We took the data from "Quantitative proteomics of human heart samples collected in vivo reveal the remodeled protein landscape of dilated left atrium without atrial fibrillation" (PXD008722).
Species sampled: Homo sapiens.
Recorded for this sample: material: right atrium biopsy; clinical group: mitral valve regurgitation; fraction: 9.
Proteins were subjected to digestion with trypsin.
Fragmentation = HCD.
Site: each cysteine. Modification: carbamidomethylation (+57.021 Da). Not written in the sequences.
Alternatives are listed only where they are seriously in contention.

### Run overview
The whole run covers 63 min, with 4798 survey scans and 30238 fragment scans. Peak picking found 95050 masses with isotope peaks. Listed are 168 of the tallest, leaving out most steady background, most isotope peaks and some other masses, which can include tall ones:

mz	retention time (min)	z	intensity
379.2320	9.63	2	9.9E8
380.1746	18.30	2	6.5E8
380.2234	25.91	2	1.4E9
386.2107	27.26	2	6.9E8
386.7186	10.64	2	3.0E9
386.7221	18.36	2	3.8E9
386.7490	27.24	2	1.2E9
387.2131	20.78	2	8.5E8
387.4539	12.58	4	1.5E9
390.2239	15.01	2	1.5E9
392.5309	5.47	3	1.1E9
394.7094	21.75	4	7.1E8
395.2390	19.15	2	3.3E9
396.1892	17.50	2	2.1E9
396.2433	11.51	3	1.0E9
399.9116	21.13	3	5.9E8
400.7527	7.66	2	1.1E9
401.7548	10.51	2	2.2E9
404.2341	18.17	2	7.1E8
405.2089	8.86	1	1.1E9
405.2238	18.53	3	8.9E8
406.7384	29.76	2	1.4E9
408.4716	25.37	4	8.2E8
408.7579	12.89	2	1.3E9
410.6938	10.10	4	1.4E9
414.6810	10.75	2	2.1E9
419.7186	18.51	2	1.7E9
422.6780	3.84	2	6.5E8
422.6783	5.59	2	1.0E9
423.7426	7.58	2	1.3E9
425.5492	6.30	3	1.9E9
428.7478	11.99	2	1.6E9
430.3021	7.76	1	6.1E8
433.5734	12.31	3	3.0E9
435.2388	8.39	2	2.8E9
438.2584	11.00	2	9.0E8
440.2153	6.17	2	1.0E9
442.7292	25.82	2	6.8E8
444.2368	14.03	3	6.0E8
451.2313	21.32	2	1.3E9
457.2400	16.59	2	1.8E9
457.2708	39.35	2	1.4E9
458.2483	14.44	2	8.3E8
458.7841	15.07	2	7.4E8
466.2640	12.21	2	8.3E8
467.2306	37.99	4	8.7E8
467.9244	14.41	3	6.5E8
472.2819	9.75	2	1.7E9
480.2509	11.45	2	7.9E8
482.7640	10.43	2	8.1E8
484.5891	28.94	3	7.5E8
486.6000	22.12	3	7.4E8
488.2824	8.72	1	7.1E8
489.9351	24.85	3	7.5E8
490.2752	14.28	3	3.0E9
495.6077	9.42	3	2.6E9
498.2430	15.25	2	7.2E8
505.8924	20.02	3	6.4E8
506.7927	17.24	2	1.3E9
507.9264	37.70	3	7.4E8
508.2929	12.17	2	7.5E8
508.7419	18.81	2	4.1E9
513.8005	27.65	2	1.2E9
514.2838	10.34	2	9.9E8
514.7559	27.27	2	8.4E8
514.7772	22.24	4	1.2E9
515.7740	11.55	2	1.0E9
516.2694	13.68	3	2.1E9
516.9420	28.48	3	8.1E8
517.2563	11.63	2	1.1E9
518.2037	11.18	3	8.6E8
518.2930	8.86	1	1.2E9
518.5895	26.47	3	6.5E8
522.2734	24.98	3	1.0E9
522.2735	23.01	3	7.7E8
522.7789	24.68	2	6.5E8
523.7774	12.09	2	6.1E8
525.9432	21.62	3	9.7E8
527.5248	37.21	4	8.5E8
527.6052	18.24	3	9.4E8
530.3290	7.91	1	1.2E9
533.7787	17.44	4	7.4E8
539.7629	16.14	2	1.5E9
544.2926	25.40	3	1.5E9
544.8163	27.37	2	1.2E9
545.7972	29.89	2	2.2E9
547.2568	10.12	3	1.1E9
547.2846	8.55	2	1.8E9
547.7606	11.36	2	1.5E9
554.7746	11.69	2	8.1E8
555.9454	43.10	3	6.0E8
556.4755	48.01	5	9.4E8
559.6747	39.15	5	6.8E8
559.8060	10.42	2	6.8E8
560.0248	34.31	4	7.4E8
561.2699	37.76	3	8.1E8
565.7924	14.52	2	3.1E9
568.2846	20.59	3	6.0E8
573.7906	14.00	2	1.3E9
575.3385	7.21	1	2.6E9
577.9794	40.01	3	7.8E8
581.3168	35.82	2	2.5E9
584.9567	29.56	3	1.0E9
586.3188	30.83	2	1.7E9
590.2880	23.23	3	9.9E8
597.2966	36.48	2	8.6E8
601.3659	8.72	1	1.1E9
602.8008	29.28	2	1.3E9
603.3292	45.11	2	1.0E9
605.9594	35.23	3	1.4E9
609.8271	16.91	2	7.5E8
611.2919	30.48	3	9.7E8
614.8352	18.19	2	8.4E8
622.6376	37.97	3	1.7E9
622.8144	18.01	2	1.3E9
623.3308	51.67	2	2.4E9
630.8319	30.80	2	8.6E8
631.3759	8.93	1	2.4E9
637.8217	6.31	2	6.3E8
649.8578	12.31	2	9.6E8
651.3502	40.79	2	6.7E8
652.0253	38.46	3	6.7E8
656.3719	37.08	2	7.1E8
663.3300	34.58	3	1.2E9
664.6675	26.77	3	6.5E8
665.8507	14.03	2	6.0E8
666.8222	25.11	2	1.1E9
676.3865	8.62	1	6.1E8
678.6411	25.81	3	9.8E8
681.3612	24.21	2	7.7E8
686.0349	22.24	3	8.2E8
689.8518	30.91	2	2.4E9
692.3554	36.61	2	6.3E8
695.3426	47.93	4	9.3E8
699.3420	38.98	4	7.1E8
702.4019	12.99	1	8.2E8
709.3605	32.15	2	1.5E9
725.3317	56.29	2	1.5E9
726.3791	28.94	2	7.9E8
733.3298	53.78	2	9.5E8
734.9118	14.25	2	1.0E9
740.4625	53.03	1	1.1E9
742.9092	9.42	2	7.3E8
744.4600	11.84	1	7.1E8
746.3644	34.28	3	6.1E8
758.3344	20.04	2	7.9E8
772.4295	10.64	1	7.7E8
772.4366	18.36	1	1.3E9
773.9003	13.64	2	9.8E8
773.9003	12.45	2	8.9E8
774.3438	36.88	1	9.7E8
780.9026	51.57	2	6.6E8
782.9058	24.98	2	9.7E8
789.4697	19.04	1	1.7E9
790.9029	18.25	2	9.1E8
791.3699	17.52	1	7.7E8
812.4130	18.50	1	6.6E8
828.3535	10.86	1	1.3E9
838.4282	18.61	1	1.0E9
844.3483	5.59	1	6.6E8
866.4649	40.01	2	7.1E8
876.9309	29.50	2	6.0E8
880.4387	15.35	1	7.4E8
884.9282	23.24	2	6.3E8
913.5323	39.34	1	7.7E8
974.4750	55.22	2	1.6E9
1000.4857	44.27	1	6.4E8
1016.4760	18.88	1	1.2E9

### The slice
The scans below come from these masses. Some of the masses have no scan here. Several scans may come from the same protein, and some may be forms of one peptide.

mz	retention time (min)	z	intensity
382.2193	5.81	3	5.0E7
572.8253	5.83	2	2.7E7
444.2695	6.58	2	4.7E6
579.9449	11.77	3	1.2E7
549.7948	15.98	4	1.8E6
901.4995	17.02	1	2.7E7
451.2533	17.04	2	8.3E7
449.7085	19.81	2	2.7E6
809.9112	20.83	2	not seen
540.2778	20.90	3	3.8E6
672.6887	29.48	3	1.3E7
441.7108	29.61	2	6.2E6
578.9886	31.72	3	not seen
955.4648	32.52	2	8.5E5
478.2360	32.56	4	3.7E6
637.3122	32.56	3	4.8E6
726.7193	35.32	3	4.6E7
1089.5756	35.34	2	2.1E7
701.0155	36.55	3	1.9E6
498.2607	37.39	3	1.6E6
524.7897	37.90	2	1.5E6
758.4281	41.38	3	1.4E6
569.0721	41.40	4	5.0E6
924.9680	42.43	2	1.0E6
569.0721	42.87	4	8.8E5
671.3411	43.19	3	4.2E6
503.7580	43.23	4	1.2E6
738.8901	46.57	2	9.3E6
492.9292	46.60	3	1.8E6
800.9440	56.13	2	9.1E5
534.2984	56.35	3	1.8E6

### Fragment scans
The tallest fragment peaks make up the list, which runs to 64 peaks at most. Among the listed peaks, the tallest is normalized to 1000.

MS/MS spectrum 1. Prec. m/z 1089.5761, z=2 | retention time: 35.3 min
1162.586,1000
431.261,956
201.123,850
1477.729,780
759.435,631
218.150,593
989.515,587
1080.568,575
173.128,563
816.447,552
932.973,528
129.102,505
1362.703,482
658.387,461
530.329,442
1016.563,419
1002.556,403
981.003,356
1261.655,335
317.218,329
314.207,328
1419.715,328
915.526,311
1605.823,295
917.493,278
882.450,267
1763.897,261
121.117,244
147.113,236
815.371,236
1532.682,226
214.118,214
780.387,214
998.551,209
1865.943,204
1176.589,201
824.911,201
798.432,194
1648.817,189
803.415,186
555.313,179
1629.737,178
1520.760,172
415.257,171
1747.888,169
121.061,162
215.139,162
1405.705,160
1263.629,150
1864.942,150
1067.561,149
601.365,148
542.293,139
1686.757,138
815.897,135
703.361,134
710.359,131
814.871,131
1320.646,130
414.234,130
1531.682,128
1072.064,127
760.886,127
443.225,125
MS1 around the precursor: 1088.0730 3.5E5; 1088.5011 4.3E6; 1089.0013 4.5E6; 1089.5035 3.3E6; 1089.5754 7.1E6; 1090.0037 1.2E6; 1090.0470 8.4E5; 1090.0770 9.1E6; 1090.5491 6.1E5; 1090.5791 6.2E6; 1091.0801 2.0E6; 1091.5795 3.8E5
Matched peaks: 129.102 y(1)-H2O; 147.113 y(1); 173.128 a(2); 201.123 b(2); 214.118 int VN; 215.139 int LT; 218.150 y(2); 314.207 b(3); 317.218 y(3); 414.234 y(4)-NH3; 415.257 b(4); 431.261 y(4); 530.329 y(5); 555.313 b(6)-H2O; 601.365 y(6); 658.387 y(7); 710.359 b(14)²⁺; 759.435 y(8); 760.886 b(15)²⁺; 780.387 b(16)-H2O²⁺; 798.432 b(8)-H2O; 803.415 y(16)²⁺; 816.447 b(8); 824.911 b(17)²⁺; 882.450 y(18)²⁺; 915.526 y(10); 917.493 b(9); 932.973 y(19)²⁺; 981.003 b(20)²⁺; 989.515 y(20)²⁺; 998.551 b(10)-H2O; 1002.556 y(11); 1016.563 b(10); 1080.568 prec-H2O²⁺; 1162.586 y(12); 1176.589 b(11); 1261.655 y(13); 1263.629 b(12); 1320.646 b(13); 1362.703 y(14); 1419.715 b(14); 1477.729 y(15); 1520.760 b(15); 1605.823 y(16); 1648.817 b(17); 1747.888 b(18); 1763.897 y(18); 1864.942 y(19); 1865.943 y(19) M+1
Match: TVLTGTKDTVCSGVTGAVNVAK
Estimated probability: 0.99

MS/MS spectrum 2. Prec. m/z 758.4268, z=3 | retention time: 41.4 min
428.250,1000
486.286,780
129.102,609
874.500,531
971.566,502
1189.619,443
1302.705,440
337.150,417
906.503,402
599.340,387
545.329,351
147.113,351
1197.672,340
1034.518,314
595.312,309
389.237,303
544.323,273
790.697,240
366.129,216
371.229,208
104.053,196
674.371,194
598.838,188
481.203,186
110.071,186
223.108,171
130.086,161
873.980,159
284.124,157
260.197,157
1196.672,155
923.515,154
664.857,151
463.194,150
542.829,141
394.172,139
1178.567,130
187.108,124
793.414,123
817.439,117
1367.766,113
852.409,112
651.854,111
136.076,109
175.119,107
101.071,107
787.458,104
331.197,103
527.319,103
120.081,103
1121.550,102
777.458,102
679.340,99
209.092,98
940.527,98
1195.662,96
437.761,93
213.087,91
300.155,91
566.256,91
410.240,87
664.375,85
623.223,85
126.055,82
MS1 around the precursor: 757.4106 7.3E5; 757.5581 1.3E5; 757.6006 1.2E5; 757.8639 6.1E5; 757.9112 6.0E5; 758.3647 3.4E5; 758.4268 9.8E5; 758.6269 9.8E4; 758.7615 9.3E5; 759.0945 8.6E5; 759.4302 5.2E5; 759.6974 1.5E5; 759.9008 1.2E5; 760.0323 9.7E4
Matched peaks: 110.071 H immonium; 129.102 y(1)-H2O; 130.086 y(1)-NH3; 147.113 y(1); 284.124 int PAD; 300.155 int LEG; 331.197 y(3); 371.229 int KLE; 389.237 y(7)²⁺; 410.240 y(4)-H2O; 428.250 y(4); 437.761 y(8)²⁺; 486.286 y(9)²⁺; 527.319 b(5); 542.829 y(10)²⁺; 544.323 int PPHLV; 595.312 b(11)²⁺; 651.854 b(12)²⁺; 664.375 b(6); 777.458 y(7); 793.414 b(7); 817.439 b(15)²⁺; 873.980 b(16)²⁺; 906.503 b(8); 923.515 b(17)²⁺; 971.566 y(9); 1189.619 b(11); 1302.705 b(12); 1367.766 y(13)
Match: VKLEGHELPADLPPHLVPPSK
Estimated probability: 0.99

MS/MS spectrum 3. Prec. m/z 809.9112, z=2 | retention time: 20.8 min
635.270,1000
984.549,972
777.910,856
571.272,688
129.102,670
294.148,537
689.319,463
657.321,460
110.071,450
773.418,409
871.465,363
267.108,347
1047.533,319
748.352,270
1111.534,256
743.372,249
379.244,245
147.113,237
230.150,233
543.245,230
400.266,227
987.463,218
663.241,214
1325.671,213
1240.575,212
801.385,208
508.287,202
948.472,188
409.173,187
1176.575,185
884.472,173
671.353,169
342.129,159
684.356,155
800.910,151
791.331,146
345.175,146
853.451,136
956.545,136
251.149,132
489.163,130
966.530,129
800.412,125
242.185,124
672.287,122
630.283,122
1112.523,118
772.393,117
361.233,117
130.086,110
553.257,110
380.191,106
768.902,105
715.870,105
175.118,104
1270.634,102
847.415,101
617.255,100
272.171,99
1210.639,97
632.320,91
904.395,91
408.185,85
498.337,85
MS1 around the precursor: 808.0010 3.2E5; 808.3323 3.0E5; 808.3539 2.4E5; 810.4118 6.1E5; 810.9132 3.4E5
Matched peaks: 110.071 H immonium; 129.102 y(1)-H2O; 130.086 y(1)-NH3; 147.113 y(1); 230.150 y(2)-CH4SO; 242.185 b(2); 251.149 int LH; 267.108 int HE; 294.148 y(2); 342.129 int PED; 345.175 y(3)-CH4SO; 361.233 b(3)-H2O; 379.244 b(3); 380.191 int LHE; 409.173 y(3); 489.163 int PEDM(ox); 508.287 b(4); 571.272 y(5)-CH4SO; 617.255 y(5)-H2O; 635.270 y(5); 657.321 y(11)-CH4SO²⁺; 671.353 b(5); 684.356 y(6)-CH4SO; 689.319 y(11)²⁺; 748.352 y(6); 772.393 b(6); 777.910 prec-CH4SO²⁺; 800.910 prec-H2O²⁺; 847.415 y(7); 853.451 b(7)-H2O; 871.465 b(7); 884.472 y(8)-CH4SO; 948.472 y(8); 966.530 b(8)-H2O; 984.549 b(8); 1047.533 y(9)-CH4SO; 1111.534 y(9); 1176.575 y(10)-CH4SO; 1210.639 b(10); 1240.575 y(10); 1325.671 b(11)
Match: KLHEYTVLPEDM(ox)K
Estimated probability: 0.99

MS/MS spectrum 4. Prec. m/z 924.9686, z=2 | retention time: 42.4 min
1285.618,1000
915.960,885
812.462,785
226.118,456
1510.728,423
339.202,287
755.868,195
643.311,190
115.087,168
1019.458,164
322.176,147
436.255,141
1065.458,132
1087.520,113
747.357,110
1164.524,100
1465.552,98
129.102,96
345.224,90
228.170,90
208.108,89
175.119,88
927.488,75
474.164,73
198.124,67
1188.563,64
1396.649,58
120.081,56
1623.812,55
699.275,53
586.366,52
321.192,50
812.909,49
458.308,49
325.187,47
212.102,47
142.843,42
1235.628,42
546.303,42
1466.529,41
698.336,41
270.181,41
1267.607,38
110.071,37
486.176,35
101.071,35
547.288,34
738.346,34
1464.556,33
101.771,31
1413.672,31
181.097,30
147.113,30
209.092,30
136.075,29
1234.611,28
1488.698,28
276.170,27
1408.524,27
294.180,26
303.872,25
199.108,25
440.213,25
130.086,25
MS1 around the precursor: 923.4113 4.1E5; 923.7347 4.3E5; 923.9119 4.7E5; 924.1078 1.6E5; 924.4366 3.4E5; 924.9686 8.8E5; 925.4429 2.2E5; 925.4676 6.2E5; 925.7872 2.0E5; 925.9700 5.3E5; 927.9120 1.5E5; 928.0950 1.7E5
Matched peaks: 101.071 a(1); 175.119 y(1); 181.097 int PT-H2O; 198.124 a(2); 199.108 int PT; 208.108 b(2)-H2O; 209.092 b(2)-NH3; 226.118 b(2); 321.192 b(3)-H2O; 322.176 b(3)-NH3; 339.202 b(3); 345.224 y(3); 436.255 b(4); 458.308 y(4); 474.164 int PTCD; 546.303 b(5)-H2O; 547.288 b(5)-NH3; 586.366 y(5); 643.311 y(11)²⁺; 698.336 y(12)-H2O²⁺; 699.275 int PQPTCD; 747.357 y(13)-NH3²⁺; 755.868 y(13)²⁺; 812.462 y(7); 915.960 prec-H2O²⁺; 927.488 y(8); 1019.458 b(9)-H2O; 1087.520 y(9); 1188.563 y(10); 1267.607 y(11)-H2O; 1285.618 y(11); 1396.649 y(12)-NH3; 1413.672 y(12); 1510.728 y(13); 1623.812 y(14)
Match: QPLPQPTCDPEQLGLR
Estimated probability: 0.99

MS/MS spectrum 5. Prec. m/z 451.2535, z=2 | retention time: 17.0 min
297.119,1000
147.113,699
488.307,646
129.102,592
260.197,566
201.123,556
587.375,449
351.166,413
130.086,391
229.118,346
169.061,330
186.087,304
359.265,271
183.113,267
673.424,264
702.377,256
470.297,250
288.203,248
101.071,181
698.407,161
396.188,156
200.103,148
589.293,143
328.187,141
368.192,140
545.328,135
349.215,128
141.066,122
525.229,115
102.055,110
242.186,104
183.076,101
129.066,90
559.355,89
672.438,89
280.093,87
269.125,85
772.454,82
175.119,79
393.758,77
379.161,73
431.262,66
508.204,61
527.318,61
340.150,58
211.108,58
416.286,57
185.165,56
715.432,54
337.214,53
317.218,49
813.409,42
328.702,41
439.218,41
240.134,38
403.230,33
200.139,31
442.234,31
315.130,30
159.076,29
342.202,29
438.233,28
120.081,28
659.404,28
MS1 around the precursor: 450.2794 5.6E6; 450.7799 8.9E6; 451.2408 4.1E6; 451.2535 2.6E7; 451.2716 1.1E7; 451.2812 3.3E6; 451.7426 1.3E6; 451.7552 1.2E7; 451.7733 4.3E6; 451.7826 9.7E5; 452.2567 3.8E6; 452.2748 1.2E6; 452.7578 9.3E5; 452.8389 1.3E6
Matched peaks: 101.071 Q immonium; 102.055 a(1); 129.102 y(1)-H2O; 130.086 y(1)-NH3; 147.113 y(1); 159.076 a(2); 169.061 b(2)-H2O; 186.087 int GQ; 242.186 y(2)-H2O; 260.197 y(2); 297.119 b(3)-H2O; 315.130 b(3); 328.187 int VEV; 349.215 y(6)-H2O²⁺; 359.265 y(3); 396.188 b(4)-H2O; 470.297 y(4)-H2O; 488.307 y(4); 525.229 b(5)-H2O; 587.375 y(5); 698.407 y(6)-NH3; 715.432 y(6); 772.454 y(7)
Match: EGQVEVLK
Estimated probability: 0.99
Probable second peptide in the scan: DLLKANVK (2+), giving 229.118 b(2); 342.202 b(3); 431.262 y(4); 559.355 y(5); 672.438 y(6)

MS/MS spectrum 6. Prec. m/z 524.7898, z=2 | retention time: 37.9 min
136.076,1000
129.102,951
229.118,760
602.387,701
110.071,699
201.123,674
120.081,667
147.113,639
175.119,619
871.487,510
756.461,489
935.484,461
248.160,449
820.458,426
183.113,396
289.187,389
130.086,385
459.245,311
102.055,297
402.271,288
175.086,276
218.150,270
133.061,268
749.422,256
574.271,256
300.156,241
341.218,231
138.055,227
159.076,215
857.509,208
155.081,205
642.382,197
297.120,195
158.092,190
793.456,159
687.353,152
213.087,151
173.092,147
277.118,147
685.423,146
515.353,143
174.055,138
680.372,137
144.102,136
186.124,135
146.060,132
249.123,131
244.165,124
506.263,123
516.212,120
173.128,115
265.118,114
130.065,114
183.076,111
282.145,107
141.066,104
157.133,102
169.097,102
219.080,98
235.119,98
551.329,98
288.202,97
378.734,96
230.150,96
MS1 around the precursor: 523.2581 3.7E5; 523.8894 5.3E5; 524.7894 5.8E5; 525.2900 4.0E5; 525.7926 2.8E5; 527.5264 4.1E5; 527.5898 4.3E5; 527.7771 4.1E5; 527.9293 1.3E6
Matched peaks: 129.102 y(1)-H2O; 130.086 y(1)-NH3; 147.113 y(1); 201.123 a(2); 218.150 y(2); 229.118 b(2); 282.145 b(3)-H2O; 289.187 y(3); 300.156 b(3); 402.271 y(4); 459.245 y(9)-H2O²⁺; 515.353 y(5); 516.212 b(5)-H2O; 602.387 y(6); 685.423 y(7)-CH4SO; 749.422 y(7); 756.461 y(8)-CH4SO; 820.458 y(8); 871.487 y(9)-CH4SO; 935.484 y(9)
Match: LDAM(ox)SLLAAK
Estimated probability: 0.99

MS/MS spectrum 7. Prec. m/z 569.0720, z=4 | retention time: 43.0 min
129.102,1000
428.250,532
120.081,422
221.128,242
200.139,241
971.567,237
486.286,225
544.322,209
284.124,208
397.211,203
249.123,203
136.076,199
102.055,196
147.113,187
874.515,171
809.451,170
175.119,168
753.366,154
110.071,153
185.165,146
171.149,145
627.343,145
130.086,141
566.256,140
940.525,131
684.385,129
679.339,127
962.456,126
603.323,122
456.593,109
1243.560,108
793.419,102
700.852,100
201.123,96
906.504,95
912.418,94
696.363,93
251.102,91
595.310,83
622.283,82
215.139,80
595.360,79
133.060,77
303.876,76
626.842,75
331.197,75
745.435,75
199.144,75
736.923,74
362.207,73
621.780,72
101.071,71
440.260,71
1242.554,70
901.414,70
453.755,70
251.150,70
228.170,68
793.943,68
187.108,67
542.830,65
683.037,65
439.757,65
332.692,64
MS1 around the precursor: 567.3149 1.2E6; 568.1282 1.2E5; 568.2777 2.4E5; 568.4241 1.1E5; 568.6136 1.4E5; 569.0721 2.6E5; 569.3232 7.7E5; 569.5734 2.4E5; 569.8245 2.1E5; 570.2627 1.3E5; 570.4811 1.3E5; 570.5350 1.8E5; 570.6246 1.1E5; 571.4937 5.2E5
The same neutral mass as scan 2, in a different charge state, but 2 min later. Shared peaks include scan 2's b(8), b(11)²⁺, y(1), y(3), y(4), y(9), y(9)²⁺ and y(10)²⁺.
Matched peaks: 102.055 E immonium; 110.071 H immonium; 129.102 y(1)-H2O; 130.086 y(1)-NH3; 147.113 y(1); 228.170 b(2); 284.124 int PAD; 331.197 y(3); 332.692 b(6)²⁺; 397.211 b(7)²⁺; 428.250 y(4); 453.755 b(8)²⁺; 456.593 y(13)³⁺; 486.286 y(9)²⁺; 542.830 y(10)²⁺; 544.322 int PPHLV; 595.310 b(11)²⁺; 627.343 y(12)-NH3²⁺; 684.385 y(13)²⁺; 793.419 b(7); 874.515 y(8); 906.504 b(8); 971.567 y(9)
Match: VKLEGHELPADLPPHLVPPSK
Estimated probability: 0.99

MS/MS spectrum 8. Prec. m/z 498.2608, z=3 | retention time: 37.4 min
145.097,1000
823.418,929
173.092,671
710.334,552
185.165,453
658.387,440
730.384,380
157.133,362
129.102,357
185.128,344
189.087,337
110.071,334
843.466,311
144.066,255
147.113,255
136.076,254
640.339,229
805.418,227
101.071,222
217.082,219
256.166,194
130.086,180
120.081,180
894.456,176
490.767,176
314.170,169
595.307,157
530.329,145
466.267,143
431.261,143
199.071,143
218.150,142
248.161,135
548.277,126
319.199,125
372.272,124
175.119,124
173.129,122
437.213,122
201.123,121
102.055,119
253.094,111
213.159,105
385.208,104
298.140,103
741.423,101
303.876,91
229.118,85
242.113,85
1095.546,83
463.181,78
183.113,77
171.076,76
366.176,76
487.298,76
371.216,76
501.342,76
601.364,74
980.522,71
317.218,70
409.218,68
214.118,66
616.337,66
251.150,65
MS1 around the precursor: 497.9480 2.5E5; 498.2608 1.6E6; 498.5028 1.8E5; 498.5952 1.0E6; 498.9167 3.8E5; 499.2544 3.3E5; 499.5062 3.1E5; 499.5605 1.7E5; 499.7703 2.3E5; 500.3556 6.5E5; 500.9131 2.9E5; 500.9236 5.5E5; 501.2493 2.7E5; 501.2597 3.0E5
Matched peaks: 129.102 y(1)-H2O; 130.086 y(1)-NH3; 147.113 y(1); 189.087 a(2); 199.071 b(2)-H2O; 201.123 y(2)-NH3; 217.082 b(2); 218.150 y(2); 298.140 b(3)-H2O; 317.218 y(3); 431.261 y(4); 530.329 y(5); 601.364 y(6); 658.387 y(7); 741.423 y(8)-CH4SO; 805.418 y(8)
Match: DTVTTGLM(ox)GAVNVAK
Estimated probability: 0.99

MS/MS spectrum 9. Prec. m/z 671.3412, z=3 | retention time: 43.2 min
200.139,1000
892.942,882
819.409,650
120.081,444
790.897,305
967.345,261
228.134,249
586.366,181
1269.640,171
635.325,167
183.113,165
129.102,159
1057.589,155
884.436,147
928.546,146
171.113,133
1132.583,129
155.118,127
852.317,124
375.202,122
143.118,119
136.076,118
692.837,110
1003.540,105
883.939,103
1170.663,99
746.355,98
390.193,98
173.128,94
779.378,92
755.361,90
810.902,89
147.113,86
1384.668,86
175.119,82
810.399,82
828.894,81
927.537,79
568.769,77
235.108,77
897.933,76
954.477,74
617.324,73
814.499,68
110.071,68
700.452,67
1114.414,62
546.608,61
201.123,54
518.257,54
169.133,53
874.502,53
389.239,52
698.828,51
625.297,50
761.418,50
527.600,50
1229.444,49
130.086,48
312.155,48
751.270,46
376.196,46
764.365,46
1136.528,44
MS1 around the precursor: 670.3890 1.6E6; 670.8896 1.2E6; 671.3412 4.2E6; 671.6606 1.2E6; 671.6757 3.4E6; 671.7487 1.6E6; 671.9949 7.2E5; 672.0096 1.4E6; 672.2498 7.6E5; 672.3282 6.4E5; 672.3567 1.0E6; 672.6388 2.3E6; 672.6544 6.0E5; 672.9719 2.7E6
Matched peaks: 110.071 H immonium; 120.081 F immonium; 129.102 y(1)-H2O; 130.086 y(1)-NH3; 147.113 y(1); 200.139 a(2); 228.134 b(2); 312.155 int PVD; 375.202 b(3); 389.239 y(3); 546.608 y(14)³⁺; 635.325 y(10)²⁺; 692.837 y(11)²⁺; 761.418 y(6); 790.897 y(13)²⁺; 810.399 y(14)-H2O²⁺; 810.902 y(14)-NH3²⁺; 819.409 y(14)²⁺; 874.502 y(7); 883.939 y(15)-H2O²⁺; 884.436 y(15)-NH3²⁺; 892.942 y(15)²⁺; 1003.540 y(8); 1132.583 y(9); 1269.640 y(10); 1384.668 y(11)
Match: NLFGPVDHEELTRDLEK
Estimated probability: 0.99

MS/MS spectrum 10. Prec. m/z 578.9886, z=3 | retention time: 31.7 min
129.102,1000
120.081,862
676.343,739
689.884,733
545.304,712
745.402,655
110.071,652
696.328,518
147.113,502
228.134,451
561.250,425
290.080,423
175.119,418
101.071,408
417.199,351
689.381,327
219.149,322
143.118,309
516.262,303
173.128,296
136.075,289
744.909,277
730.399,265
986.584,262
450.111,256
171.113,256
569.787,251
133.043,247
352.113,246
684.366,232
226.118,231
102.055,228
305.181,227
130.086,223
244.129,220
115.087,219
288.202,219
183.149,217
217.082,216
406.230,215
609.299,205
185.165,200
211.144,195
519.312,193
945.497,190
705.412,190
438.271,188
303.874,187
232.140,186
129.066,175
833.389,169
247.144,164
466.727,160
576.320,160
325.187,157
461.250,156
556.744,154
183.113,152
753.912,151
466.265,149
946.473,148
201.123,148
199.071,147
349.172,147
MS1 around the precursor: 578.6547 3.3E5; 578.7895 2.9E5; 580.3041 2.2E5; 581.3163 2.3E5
Matched peaks: 101.071 a(2); 129.066 b(2); 129.102 y(1)-H2O; 130.086 y(1)-NH3; 147.113 y(1); 228.134 b(3); 305.181 y(3); 406.230 y(4); 519.312 y(5); 689.381 y(14)²⁺; 689.884 y(14)²⁺ M+1; 705.412 y(7)
Match: GAVQGGLDTTKSVLTGTK with an M+2 precursor
Estimated probability: 0.90

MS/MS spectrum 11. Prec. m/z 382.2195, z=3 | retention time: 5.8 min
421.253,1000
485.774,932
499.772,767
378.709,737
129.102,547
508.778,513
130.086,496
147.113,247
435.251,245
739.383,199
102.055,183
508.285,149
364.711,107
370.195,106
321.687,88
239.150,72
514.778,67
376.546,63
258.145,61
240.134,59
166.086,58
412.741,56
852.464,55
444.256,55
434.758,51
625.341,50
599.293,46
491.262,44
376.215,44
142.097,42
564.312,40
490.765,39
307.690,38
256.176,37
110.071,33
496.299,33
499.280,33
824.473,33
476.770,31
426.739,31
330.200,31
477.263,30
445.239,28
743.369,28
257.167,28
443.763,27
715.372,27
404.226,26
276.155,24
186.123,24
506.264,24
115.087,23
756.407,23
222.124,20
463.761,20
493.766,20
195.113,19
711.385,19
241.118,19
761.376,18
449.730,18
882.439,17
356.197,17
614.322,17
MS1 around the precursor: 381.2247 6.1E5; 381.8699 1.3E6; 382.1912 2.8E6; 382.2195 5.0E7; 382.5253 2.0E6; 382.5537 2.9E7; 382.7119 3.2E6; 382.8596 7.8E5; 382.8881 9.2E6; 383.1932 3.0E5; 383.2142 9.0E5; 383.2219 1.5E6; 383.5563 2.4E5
Matched peaks: 102.055 E immonium; 129.102 y(1)-H2O; 130.086 y(1)-NH3; 147.113 y(1); 239.150 b(2)-NH3; 256.176 b(2); 257.167 b(4)²⁺; 258.145 y(2)-H2O; 276.155 y(2); 321.687 b(5)²⁺; 370.195 b(6)-NH3²⁺; 376.215 prec-H2O³⁺; 376.546 prec-NH3³⁺; 378.709 b(6)²⁺; 426.739 b(7)-NH3²⁺; 435.251 b(7)²⁺; 445.239 y(7)²⁺; 490.765 b(8)-H2O²⁺; 491.262 b(8)-NH3²⁺; 496.299 b(4)-NH3; 499.772 b(8)²⁺; 514.778 y(8)-NH3²⁺; 625.341 b(5)-NH3; 739.383 b(6)-NH3; 756.407 b(6); 852.464 b(7)-NH3
Match: VRTRENLEK
Estimated probability: 0.99

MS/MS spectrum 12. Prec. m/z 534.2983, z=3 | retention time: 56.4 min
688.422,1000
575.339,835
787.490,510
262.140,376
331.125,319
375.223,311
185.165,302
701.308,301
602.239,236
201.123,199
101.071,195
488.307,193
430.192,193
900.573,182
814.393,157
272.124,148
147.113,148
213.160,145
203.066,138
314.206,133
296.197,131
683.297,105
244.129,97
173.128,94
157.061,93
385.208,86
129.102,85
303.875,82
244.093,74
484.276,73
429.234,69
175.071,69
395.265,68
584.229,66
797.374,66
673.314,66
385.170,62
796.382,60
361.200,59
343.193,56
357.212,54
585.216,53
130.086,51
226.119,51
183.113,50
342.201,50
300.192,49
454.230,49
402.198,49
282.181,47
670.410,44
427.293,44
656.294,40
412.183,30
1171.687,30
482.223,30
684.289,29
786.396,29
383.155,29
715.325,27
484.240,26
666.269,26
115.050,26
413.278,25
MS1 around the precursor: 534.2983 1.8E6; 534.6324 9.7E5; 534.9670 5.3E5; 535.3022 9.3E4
Matched peaks: 101.071 Q immonium; 129.102 y(1)-H2O; 130.086 y(1)-NH3; 147.113 y(1); 173.128 int LS-CO; 175.071 a(2); 183.113 int LS-H2O; 185.165 int VL-CO; 201.123 int LS; 203.066 b(2); 213.160 int VL; 244.093 int DQ; 244.129 y(2)-H2O; 262.140 y(2); 272.124 int VN(deam)G; 282.181 int VLS-H2O; 296.197 int LSL-H2O; 300.192 int VLS; 314.206 int LSL; 331.125 b(3); 342.201 int LLD; 357.212 y(3)-H2O; 375.223 y(3); 385.208 int N(deam)GVL; 402.198 a(4); 412.183 b(4)-H2O; 413.278 int LVLS; 427.293 int LSLL; 429.234 int SLLD; 430.192 b(4); 488.307 y(4); 575.339 y(5); 584.229 b(6)-H2O; 585.216 b(6)-NH3; 602.239 b(6); 670.410 y(6)-H2O; 673.314 a(7); 683.297 b(7)-H2O; 684.289 b(7)-NH3; 688.422 y(6); 701.308 b(7); 786.396 a(8); 787.490 y(7); 796.382 b(8)-H2O; 814.393 b(8); 900.573 y(8); 1171.687 y(11)
Match: SDQVN(deam)GVLVLSLLDK
Estimated probability: 0.95

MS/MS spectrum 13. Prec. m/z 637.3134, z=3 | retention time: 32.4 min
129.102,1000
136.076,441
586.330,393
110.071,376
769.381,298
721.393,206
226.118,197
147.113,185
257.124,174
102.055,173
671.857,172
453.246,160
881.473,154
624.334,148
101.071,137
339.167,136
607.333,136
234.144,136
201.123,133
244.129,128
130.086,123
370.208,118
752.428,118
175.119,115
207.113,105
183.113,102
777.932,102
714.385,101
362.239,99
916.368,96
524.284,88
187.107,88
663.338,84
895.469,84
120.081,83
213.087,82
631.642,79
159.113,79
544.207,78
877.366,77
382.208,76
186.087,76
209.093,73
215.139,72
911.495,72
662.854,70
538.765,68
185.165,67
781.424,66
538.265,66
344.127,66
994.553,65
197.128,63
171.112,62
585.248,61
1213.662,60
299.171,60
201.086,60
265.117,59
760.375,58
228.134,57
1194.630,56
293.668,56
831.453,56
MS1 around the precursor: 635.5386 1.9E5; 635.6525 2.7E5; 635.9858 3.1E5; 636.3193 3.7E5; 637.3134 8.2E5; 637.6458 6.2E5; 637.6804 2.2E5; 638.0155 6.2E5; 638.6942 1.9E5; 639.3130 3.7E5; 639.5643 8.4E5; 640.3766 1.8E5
Matched peaks: 102.055 a(1); 120.081 F immonium; 129.102 y(1)-H2O; 130.086 y(1)-NH3; 147.113 y(1); 234.144 y(2); 344.127 int PDM; 362.239 y(3); 544.207 int PDMAE; 585.248 b(5); 624.334 y(5); 663.338 y(11)²⁺; 752.428 y(6); 760.375 y(13)-H2O²⁺; 769.381 y(13)²⁺; 881.473 y(7); 916.368 b(8); 994.553 y(8); 1194.630 y(10)
Match: (ac)-SDKPDMAEIEKFDKSK
Estimated probability: 0.99

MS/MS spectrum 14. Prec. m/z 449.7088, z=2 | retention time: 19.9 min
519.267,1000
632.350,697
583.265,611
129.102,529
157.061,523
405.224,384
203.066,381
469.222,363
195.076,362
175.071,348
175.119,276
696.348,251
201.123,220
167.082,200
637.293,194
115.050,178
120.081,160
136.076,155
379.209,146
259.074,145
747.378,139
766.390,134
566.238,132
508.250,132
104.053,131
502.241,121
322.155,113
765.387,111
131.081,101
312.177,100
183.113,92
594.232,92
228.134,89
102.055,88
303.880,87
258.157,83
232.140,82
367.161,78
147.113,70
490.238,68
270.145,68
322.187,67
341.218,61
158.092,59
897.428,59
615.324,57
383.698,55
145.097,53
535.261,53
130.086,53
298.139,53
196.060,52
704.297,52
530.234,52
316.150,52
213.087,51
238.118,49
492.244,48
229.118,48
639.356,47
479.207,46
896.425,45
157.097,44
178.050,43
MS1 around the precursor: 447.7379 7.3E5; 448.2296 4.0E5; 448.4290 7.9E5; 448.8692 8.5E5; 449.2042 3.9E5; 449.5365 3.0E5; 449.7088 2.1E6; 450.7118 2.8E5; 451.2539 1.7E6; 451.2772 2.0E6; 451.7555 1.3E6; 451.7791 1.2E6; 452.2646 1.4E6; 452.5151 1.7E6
Matched peaks: 104.053 M immonium; 120.081 F immonium; 158.092 y(1)-NH3; 175.071 a(2); 175.119 y(1); 203.066 b(2); 258.157 y(2)-CH4SO; 298.139 b(3)-H2O; 316.150 b(3); 322.155 y(2); 405.224 y(3)-CH4SO; 469.222 y(3); 519.267 y(4)-CH4SO; 566.238 y(4)-NH3; 583.265 y(4); 632.350 y(5)-CH4SO; 696.348 y(5); 747.378 y(6)-CH4SO
Match: SDLNFM(ox)R
Estimated probability: 0.99
Probable second peptide in the scan: EM(ox)ATMKEEFGR (3+), giving 232.140 y(2); 379.209 y(3); 508.250 y(4); 637.293 y(5); 765.387 y(6); 896.425 y(7)

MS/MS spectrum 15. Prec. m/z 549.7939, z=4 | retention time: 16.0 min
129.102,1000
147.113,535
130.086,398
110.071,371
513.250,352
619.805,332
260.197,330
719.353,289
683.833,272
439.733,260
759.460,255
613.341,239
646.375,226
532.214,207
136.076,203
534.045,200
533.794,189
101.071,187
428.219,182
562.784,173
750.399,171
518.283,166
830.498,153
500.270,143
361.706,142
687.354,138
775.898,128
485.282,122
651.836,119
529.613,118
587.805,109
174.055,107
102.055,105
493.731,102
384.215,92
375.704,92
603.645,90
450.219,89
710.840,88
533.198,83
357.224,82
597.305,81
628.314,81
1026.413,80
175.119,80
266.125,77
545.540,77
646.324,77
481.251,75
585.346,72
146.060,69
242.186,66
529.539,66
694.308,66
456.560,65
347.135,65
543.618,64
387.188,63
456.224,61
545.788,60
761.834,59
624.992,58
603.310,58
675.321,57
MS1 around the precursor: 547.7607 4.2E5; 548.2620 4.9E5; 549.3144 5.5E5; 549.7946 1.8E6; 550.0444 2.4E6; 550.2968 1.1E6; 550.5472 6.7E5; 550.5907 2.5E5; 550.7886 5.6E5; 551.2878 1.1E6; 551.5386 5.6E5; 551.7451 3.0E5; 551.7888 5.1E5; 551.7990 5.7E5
Matched peaks: 101.071 Q immonium; 102.055 E immonium; 110.071 H immonium; 129.102 y(1)-H2O; 130.086 y(1)-NH3; 147.113 y(1); 242.186 y(2)-H2O; 260.197 y(2); 266.125 int QH; 357.224 b(3); 375.704 b(6)²⁺; 387.188 int KEE; 439.733 b(7)²⁺; 456.224 b(11)³⁺; 456.560 b(11)³⁺ M+1; 485.282 b(4); 500.270 y(4)-H2O; 513.250 b(8)²⁺; 518.283 y(4); 533.794 prec-CH4SO⁴⁺; 534.045 prec-CH4SO⁴⁺ M+1; 545.540 prec-NH3⁴⁺; 545.788 prec-NH3⁴⁺ M+1; 562.784 b(9)²⁺; 585.346 a(5); 603.310 b(15)³⁺; 603.645 b(15)³⁺ M+1; 613.341 b(5); 619.805 b(10)²⁺; 646.324 b(16)³⁺; 646.375 y(5); 675.321 b(11)-NH3²⁺; 683.833 b(11)²⁺; 710.840 b(12)-NH3²⁺; 719.353 b(12)²⁺; 750.399 b(6); 759.460 y(6); 775.898 b(13)²⁺; 830.498 y(7)
Match: RTVQQHQM(ox)VNQALKEEIK
Estimated probability: 0.99

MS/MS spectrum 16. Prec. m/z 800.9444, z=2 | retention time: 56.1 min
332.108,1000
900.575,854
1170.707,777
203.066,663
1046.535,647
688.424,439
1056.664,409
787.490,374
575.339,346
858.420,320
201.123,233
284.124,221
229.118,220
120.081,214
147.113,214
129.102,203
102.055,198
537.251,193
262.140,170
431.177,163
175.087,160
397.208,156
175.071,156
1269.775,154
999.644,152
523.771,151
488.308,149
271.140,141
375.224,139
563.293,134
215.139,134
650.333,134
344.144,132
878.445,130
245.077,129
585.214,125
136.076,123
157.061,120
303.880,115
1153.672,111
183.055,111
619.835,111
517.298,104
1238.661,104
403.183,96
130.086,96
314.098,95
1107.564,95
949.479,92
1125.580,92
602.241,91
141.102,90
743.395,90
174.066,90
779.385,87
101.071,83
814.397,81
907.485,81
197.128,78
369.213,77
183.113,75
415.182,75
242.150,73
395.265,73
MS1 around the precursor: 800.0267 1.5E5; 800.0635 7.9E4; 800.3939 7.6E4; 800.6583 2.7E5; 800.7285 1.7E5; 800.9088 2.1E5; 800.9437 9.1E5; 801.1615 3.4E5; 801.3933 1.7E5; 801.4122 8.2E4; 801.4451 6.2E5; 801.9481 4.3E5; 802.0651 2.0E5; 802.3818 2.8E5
The same neutral mass as scan 12, in a different charge state and at about the same time. A modification may sit on another residue here, which would move the fragments between the two sites. Recurring here: that scan's y(1), y(2), y(3), y(4), y(5), y(6), y(7) and y(8).
Matched peaks: 129.102 y(1)-H2O; 130.086 y(1)-NH3; 147.113 y(1); 175.071 a(2); 183.113 int LS-H2O; 201.123 int LS; 203.066 b(2); 229.118 int Q(deam)V; 245.077 int DQ(deam); 262.140 y(2); 271.140 int VNG; 314.098 b(3)-H2O; 332.108 b(3); 344.144 int DQ(deam)V; 375.224 y(3); 403.183 a(4); 431.177 b(4); 488.308 y(4); 575.339 y(5); 585.214 b(6)-NH3; 602.241 b(6); 688.424 y(6); 787.490 y(7); 814.397 b(8); 900.575 y(8); 999.644 y(9); 1056.664 y(10); 1153.672 y(11)-NH3; 1170.707 y(11); 1269.775 y(12)
Match: SDQ(deam)VNGVLVLSLLDK
Estimated probability: 0.99

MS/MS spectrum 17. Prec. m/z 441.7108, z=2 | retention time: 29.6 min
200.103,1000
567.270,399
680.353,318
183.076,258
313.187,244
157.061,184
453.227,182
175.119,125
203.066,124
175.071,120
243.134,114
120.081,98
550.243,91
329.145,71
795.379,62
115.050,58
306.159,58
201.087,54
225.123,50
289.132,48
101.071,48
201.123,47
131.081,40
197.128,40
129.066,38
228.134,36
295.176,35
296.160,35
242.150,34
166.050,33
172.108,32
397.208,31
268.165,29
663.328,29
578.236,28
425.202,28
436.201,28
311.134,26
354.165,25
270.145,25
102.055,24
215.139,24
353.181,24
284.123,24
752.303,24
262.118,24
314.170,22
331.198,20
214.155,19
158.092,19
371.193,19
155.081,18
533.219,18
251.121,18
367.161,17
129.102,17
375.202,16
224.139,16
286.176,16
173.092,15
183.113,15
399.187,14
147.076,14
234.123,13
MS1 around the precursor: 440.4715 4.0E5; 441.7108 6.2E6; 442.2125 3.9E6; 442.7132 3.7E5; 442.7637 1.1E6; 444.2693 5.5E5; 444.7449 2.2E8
Compared with scan 14, the neutral mass is about 16.00 Da lighter. Shared peaks include scan 14's b(2) and y(1). Shifted by that mass: that scan's y(2) to 306.159, y(3) to 453.227, y(4) to 567.270, y(5) to 680.353.
Matched peaks: 120.081 F immonium; 158.092 y(1)-NH3; 175.071 a(2); 175.119 y(1); 203.066 b(2); 289.132 y(2)-NH3; 306.159 y(2); 375.202 int LNF; 436.201 y(3)-NH3; 453.227 y(3); 550.243 y(4)-NH3; 567.270 y(4); 663.328 y(5)-NH3; 680.353 y(5); 795.379 y(6)
Match: SDLNFMR
Estimated probability: 0.99

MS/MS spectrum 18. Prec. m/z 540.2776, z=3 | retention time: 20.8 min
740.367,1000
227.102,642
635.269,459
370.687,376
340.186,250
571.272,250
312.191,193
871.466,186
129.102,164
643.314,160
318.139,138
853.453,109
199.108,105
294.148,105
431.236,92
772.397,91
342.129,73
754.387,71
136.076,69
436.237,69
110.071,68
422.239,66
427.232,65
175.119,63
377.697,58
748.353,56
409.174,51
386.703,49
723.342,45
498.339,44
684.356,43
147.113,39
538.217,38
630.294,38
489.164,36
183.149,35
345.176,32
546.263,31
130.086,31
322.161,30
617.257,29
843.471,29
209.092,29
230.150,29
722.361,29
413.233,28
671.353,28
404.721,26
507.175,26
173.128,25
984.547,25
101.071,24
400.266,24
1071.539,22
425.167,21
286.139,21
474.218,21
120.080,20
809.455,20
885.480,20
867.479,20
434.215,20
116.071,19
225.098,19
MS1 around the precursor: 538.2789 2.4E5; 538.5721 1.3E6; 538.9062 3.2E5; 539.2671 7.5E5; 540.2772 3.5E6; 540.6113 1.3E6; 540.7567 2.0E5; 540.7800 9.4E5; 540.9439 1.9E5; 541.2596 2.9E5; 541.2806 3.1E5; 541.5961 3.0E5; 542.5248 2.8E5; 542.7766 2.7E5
The same neutral mass as scan 3, in a different charge state and at about the same time. Recurring here: that scan's b(6), b(7), b(8), y(1), y(2), y(3), y(5) and y(6).
Matched peaks: 110.071 H immonium; 129.102 y(1)-H2O; 130.086 y(1)-NH3; 136.076 Y immonium; 147.113 y(1); 230.150 y(2)-CH4SO; 286.139 y(5)-CH4SO²⁺; 294.148 y(2); 318.139 y(5)²⁺; 340.186 int LPE; 342.129 int PED; 345.176 y(3)-CH4SO; 377.697 b(6)-H2O²⁺; 386.703 b(6)²⁺; 409.174 y(3); 427.232 b(7)-H2O²⁺; 436.237 b(7)²⁺; 474.218 y(4)-CH4SO; 489.164 int PEDM(ox); 538.217 y(4); 571.272 y(5)-CH4SO; 617.257 y(5)-H2O; 635.269 y(5); 671.353 b(5); 684.356 y(6)-CH4SO; 748.353 y(6); 754.387 b(6)-H2O; 772.397 b(6); 843.471 a(7); 853.453 b(7)-H2O; 871.466 b(7); 984.547 b(8)
Match: KLHEYTVLPEDM(ox)K
Estimated probability: 0.99

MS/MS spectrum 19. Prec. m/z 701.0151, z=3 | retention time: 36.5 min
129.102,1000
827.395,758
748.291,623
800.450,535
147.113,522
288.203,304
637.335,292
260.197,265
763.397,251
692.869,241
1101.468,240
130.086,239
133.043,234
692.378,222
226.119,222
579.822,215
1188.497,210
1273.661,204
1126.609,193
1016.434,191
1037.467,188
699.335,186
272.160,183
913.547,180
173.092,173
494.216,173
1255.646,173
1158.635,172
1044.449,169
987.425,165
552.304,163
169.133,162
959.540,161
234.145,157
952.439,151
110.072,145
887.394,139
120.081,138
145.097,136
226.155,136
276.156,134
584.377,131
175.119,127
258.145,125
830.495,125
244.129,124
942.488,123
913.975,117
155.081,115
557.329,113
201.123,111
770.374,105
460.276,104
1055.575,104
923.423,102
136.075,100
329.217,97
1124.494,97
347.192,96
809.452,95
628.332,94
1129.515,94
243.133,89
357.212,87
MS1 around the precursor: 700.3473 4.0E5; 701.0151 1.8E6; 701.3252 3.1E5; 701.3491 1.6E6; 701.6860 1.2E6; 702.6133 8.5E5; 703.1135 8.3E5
Matched peaks: 129.102 y(1)-H2O; 130.086 y(1)-NH3; 133.043 C(cam) immonium; 136.075 Y immonium; 145.097 a(2); 147.113 y(1); 155.081 b(2)-H2O; 173.092 b(2); 226.119 b(3)-H2O; 244.129 b(3); 258.145 int ISG; 260.197 y(2); 329.217 a(4); 357.212 b(4); 494.216 y(8)²⁺; 552.304 y(4); 584.377 b(6); 699.335 y(5); 763.397 y(7)-CH4SO; 770.374 y(6); 800.450 b(8); 827.395 y(7); 923.423 y(8)-CH4SO; 987.425 y(8); 1037.467 y(10)-CH4SO; 1044.449 y(9); 1101.468 y(10); 1188.497 y(11)
Match: ATAIKVTDISGGCGAM(ox)YEIK
Estimated probability: 0.99

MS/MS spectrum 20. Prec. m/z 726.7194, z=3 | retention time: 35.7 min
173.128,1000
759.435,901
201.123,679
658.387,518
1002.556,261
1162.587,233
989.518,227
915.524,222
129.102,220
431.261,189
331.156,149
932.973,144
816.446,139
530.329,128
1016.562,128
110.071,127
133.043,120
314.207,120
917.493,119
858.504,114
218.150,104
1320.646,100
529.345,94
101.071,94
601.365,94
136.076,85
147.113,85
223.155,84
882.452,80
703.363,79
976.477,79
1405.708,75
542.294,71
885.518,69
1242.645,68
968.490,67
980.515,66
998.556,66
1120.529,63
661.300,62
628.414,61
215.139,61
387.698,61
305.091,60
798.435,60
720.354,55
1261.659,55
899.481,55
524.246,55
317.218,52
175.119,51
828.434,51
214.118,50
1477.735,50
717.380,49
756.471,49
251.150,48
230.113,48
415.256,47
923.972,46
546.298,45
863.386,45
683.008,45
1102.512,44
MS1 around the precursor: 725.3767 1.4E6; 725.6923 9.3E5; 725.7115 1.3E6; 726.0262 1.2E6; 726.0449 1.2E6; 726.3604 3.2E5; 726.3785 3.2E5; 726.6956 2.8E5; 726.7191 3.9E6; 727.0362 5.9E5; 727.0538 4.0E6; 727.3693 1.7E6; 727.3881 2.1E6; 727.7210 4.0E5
Same neutral mass as scan 1, in a different charge state and at about the same time. Shared peaks include that scan's y(10), y(11), y(12), y(13), y(15), y(18)²⁺, y(19)²⁺ and y(20)²⁺.
Matched peaks: 129.102 y(1)-H2O; 133.043 C(cam) immonium; 147.113 y(1); 173.128 a(2); 201.123 b(2); 214.118 int VN; 215.139 int LT; 218.150 y(2); 230.113 int TGA; 305.091 int CSG; 314.207 b(3); 317.218 y(3); 415.256 b(4); 431.261 y(4); 530.329 y(5); 601.365 y(6); 658.387 y(7); 759.435 y(8); 798.435 b(8)-H2O; 816.446 b(8); 858.504 y(9); 882.452 y(18)²⁺; 899.481 b(9)-H2O; 915.524 y(10); 917.493 b(9); 923.972 y(19)-H2O²⁺; 932.973 y(19)²⁺; 980.515 y(20)-H2O²⁺; 989.518 y(20)²⁺; 998.556 b(10)-H2O; 1002.556 y(11); 1016.562 b(10); 1162.587 y(12); 1261.659 y(13); 1320.646 b(13); 1477.735 y(15)
Match: TVLTGTKDTVCSGVTGAVNVAK
Estimated probability: 0.99

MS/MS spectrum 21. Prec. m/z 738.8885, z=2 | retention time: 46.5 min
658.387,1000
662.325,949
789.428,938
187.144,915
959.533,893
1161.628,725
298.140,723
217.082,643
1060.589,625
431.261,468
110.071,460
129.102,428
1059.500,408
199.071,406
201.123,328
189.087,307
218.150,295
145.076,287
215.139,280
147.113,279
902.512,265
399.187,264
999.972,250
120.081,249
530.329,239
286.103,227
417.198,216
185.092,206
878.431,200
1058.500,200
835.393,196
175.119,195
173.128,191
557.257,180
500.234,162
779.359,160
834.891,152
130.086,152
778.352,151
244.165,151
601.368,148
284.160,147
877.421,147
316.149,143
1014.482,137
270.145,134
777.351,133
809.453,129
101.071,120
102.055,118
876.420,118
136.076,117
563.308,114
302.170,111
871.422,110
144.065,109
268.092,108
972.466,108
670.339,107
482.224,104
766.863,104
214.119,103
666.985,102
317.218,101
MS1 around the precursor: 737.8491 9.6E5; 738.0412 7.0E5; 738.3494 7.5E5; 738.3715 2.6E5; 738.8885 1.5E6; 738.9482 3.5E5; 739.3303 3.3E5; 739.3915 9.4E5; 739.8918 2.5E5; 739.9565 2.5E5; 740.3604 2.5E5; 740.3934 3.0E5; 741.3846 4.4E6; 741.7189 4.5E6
Compared with scan 8, this peptide measures about 16.00 Da lighter. Recurring here: that scan's b(2), y(1), y(2), y(3), y(4), y(5), y(6) and y(7). Shifted by that mass: scan 8's y(8) to 789.428.
Matched peaks: 129.102 y(1)-H2O; 130.086 y(1)-NH3; 147.113 y(1); 189.087 a(2); 199.071 b(2)-H2O; 201.123 y(2)-NH3; 214.119 int VN; 217.082 b(2); 218.150 y(2); 284.160 int TVT-H2O; 298.140 b(3)-H2O; 302.170 int TVT; 316.149 b(3); 317.218 y(3); 399.187 b(4)-H2O; 417.198 b(4); 431.261 y(4); 500.234 b(5)-H2O; 530.329 y(5); 557.257 b(6)-H2O; 601.368 y(6); 658.387 y(7); 670.339 b(7)-H2O; 789.428 y(8); 876.420 b(9); 902.512 y(9); 959.533 y(10); 1060.589 y(11); 1161.628 y(12)
Match: DTVTTGLMGAVNVAK
Estimated probability: 0.99

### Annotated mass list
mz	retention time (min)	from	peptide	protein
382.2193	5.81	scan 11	VRTRENLEK	CAVIN1
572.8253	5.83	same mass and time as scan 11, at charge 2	VRTRENLEK	CAVIN1
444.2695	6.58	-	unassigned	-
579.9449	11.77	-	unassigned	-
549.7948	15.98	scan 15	RTVQQHQM(ox)VNQALKEEIK	BOLA3
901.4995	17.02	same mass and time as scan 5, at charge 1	EGQVEVLK	CAVIN1
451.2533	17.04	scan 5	EGQVEVLK	CAVIN1
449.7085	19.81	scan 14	SDLNFM(ox)R	NRAP
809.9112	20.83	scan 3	KLHEYTVLPEDM(ox)K	NRAP
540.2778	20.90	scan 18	KLHEYTVLPEDM(ox)K	NRAP
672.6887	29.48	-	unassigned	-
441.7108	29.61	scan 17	SDLNFMR	NRAP
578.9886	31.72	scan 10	GAVQGGLDTTKSVLTGTK with an M+2 precursor	PLIN4
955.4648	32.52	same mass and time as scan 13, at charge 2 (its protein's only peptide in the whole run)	(ac)-SDKPDMAEIEKFDKSK	TMSB4X (rests on one peptide)
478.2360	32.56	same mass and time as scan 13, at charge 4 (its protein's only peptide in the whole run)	(ac)-SDKPDMAEIEKFDKSK	TMSB4X (rests on one peptide)
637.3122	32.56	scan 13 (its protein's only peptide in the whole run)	(ac)-SDKPDMAEIEKFDKSK	TMSB4X (rests on one peptide)
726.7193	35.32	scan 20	TVLTGTKDTVCSGVTGAVNVAK	PLIN4
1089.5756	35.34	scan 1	TVLTGTKDTVCSGVTGAVNVAK	PLIN4
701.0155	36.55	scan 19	ATAIKVTDISGGCGAM(ox)YEIK	BOLA3
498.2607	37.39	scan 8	DTVTTGLM(ox)GAVNVAK	PLIN4
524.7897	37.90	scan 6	LDAM(ox)SLLAAK	NRAP
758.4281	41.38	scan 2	VKLEGHELPADLPPHLVPPSK	EHD1
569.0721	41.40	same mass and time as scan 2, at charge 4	VKLEGHELPADLPPHLVPPSK	EHD1
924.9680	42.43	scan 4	QPLPQPTCDPEQLGLR	NRAP
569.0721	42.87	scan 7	VKLEGHELPADLPPHLVPPSK	EHD1
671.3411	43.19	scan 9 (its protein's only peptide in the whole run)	NLFGPVDHEELTRDLEK	CDKN1B (rests on one peptide)
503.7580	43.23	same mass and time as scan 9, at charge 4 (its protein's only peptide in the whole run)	NLFGPVDHEELTRDLEK	CDKN1B (rests on one peptide)
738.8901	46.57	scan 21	DTVTTGLMGAVNVAK	PLIN4
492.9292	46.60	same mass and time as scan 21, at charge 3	DTVTTGLMGAVNVAK	PLIN4
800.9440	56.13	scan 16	SDQ(deam)VNGVLVLSLLDK	CAVIN1
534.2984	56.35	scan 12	SDQVN(deam)GVLVLSLLDK	CAVIN1

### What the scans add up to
- Scans 1, 8, 10, 20 and 21: 3 peptides of Perilipin-4 (PLIN4, Q96Q06). These scans cover residues 482-499, 698-712 and 922-943 of its 1371 residues.
- Scans 3, 4, 6, 14, 17 and 18: 4 peptides of Nebulin-related-anchoring protein (NRAP, Q86VF7). These scans cover residues 563-572, 655-667, 1171-1177 and 1626-1641 of its 1730 residues.
- Scans 5, 11, 12 and 16: 3 peptides of Caveolae-associated protein 1 (CAVIN1, Q6NZI2). These scans cover residues 46-60, 246-254 and 330-337 of its 390 residues.
- Scans 15 and 19: 2 peptides of BolA-like protein 3 (BOLA3, Q53S33). These scans cover residues 47-66 and 76-93 of its 107 residues.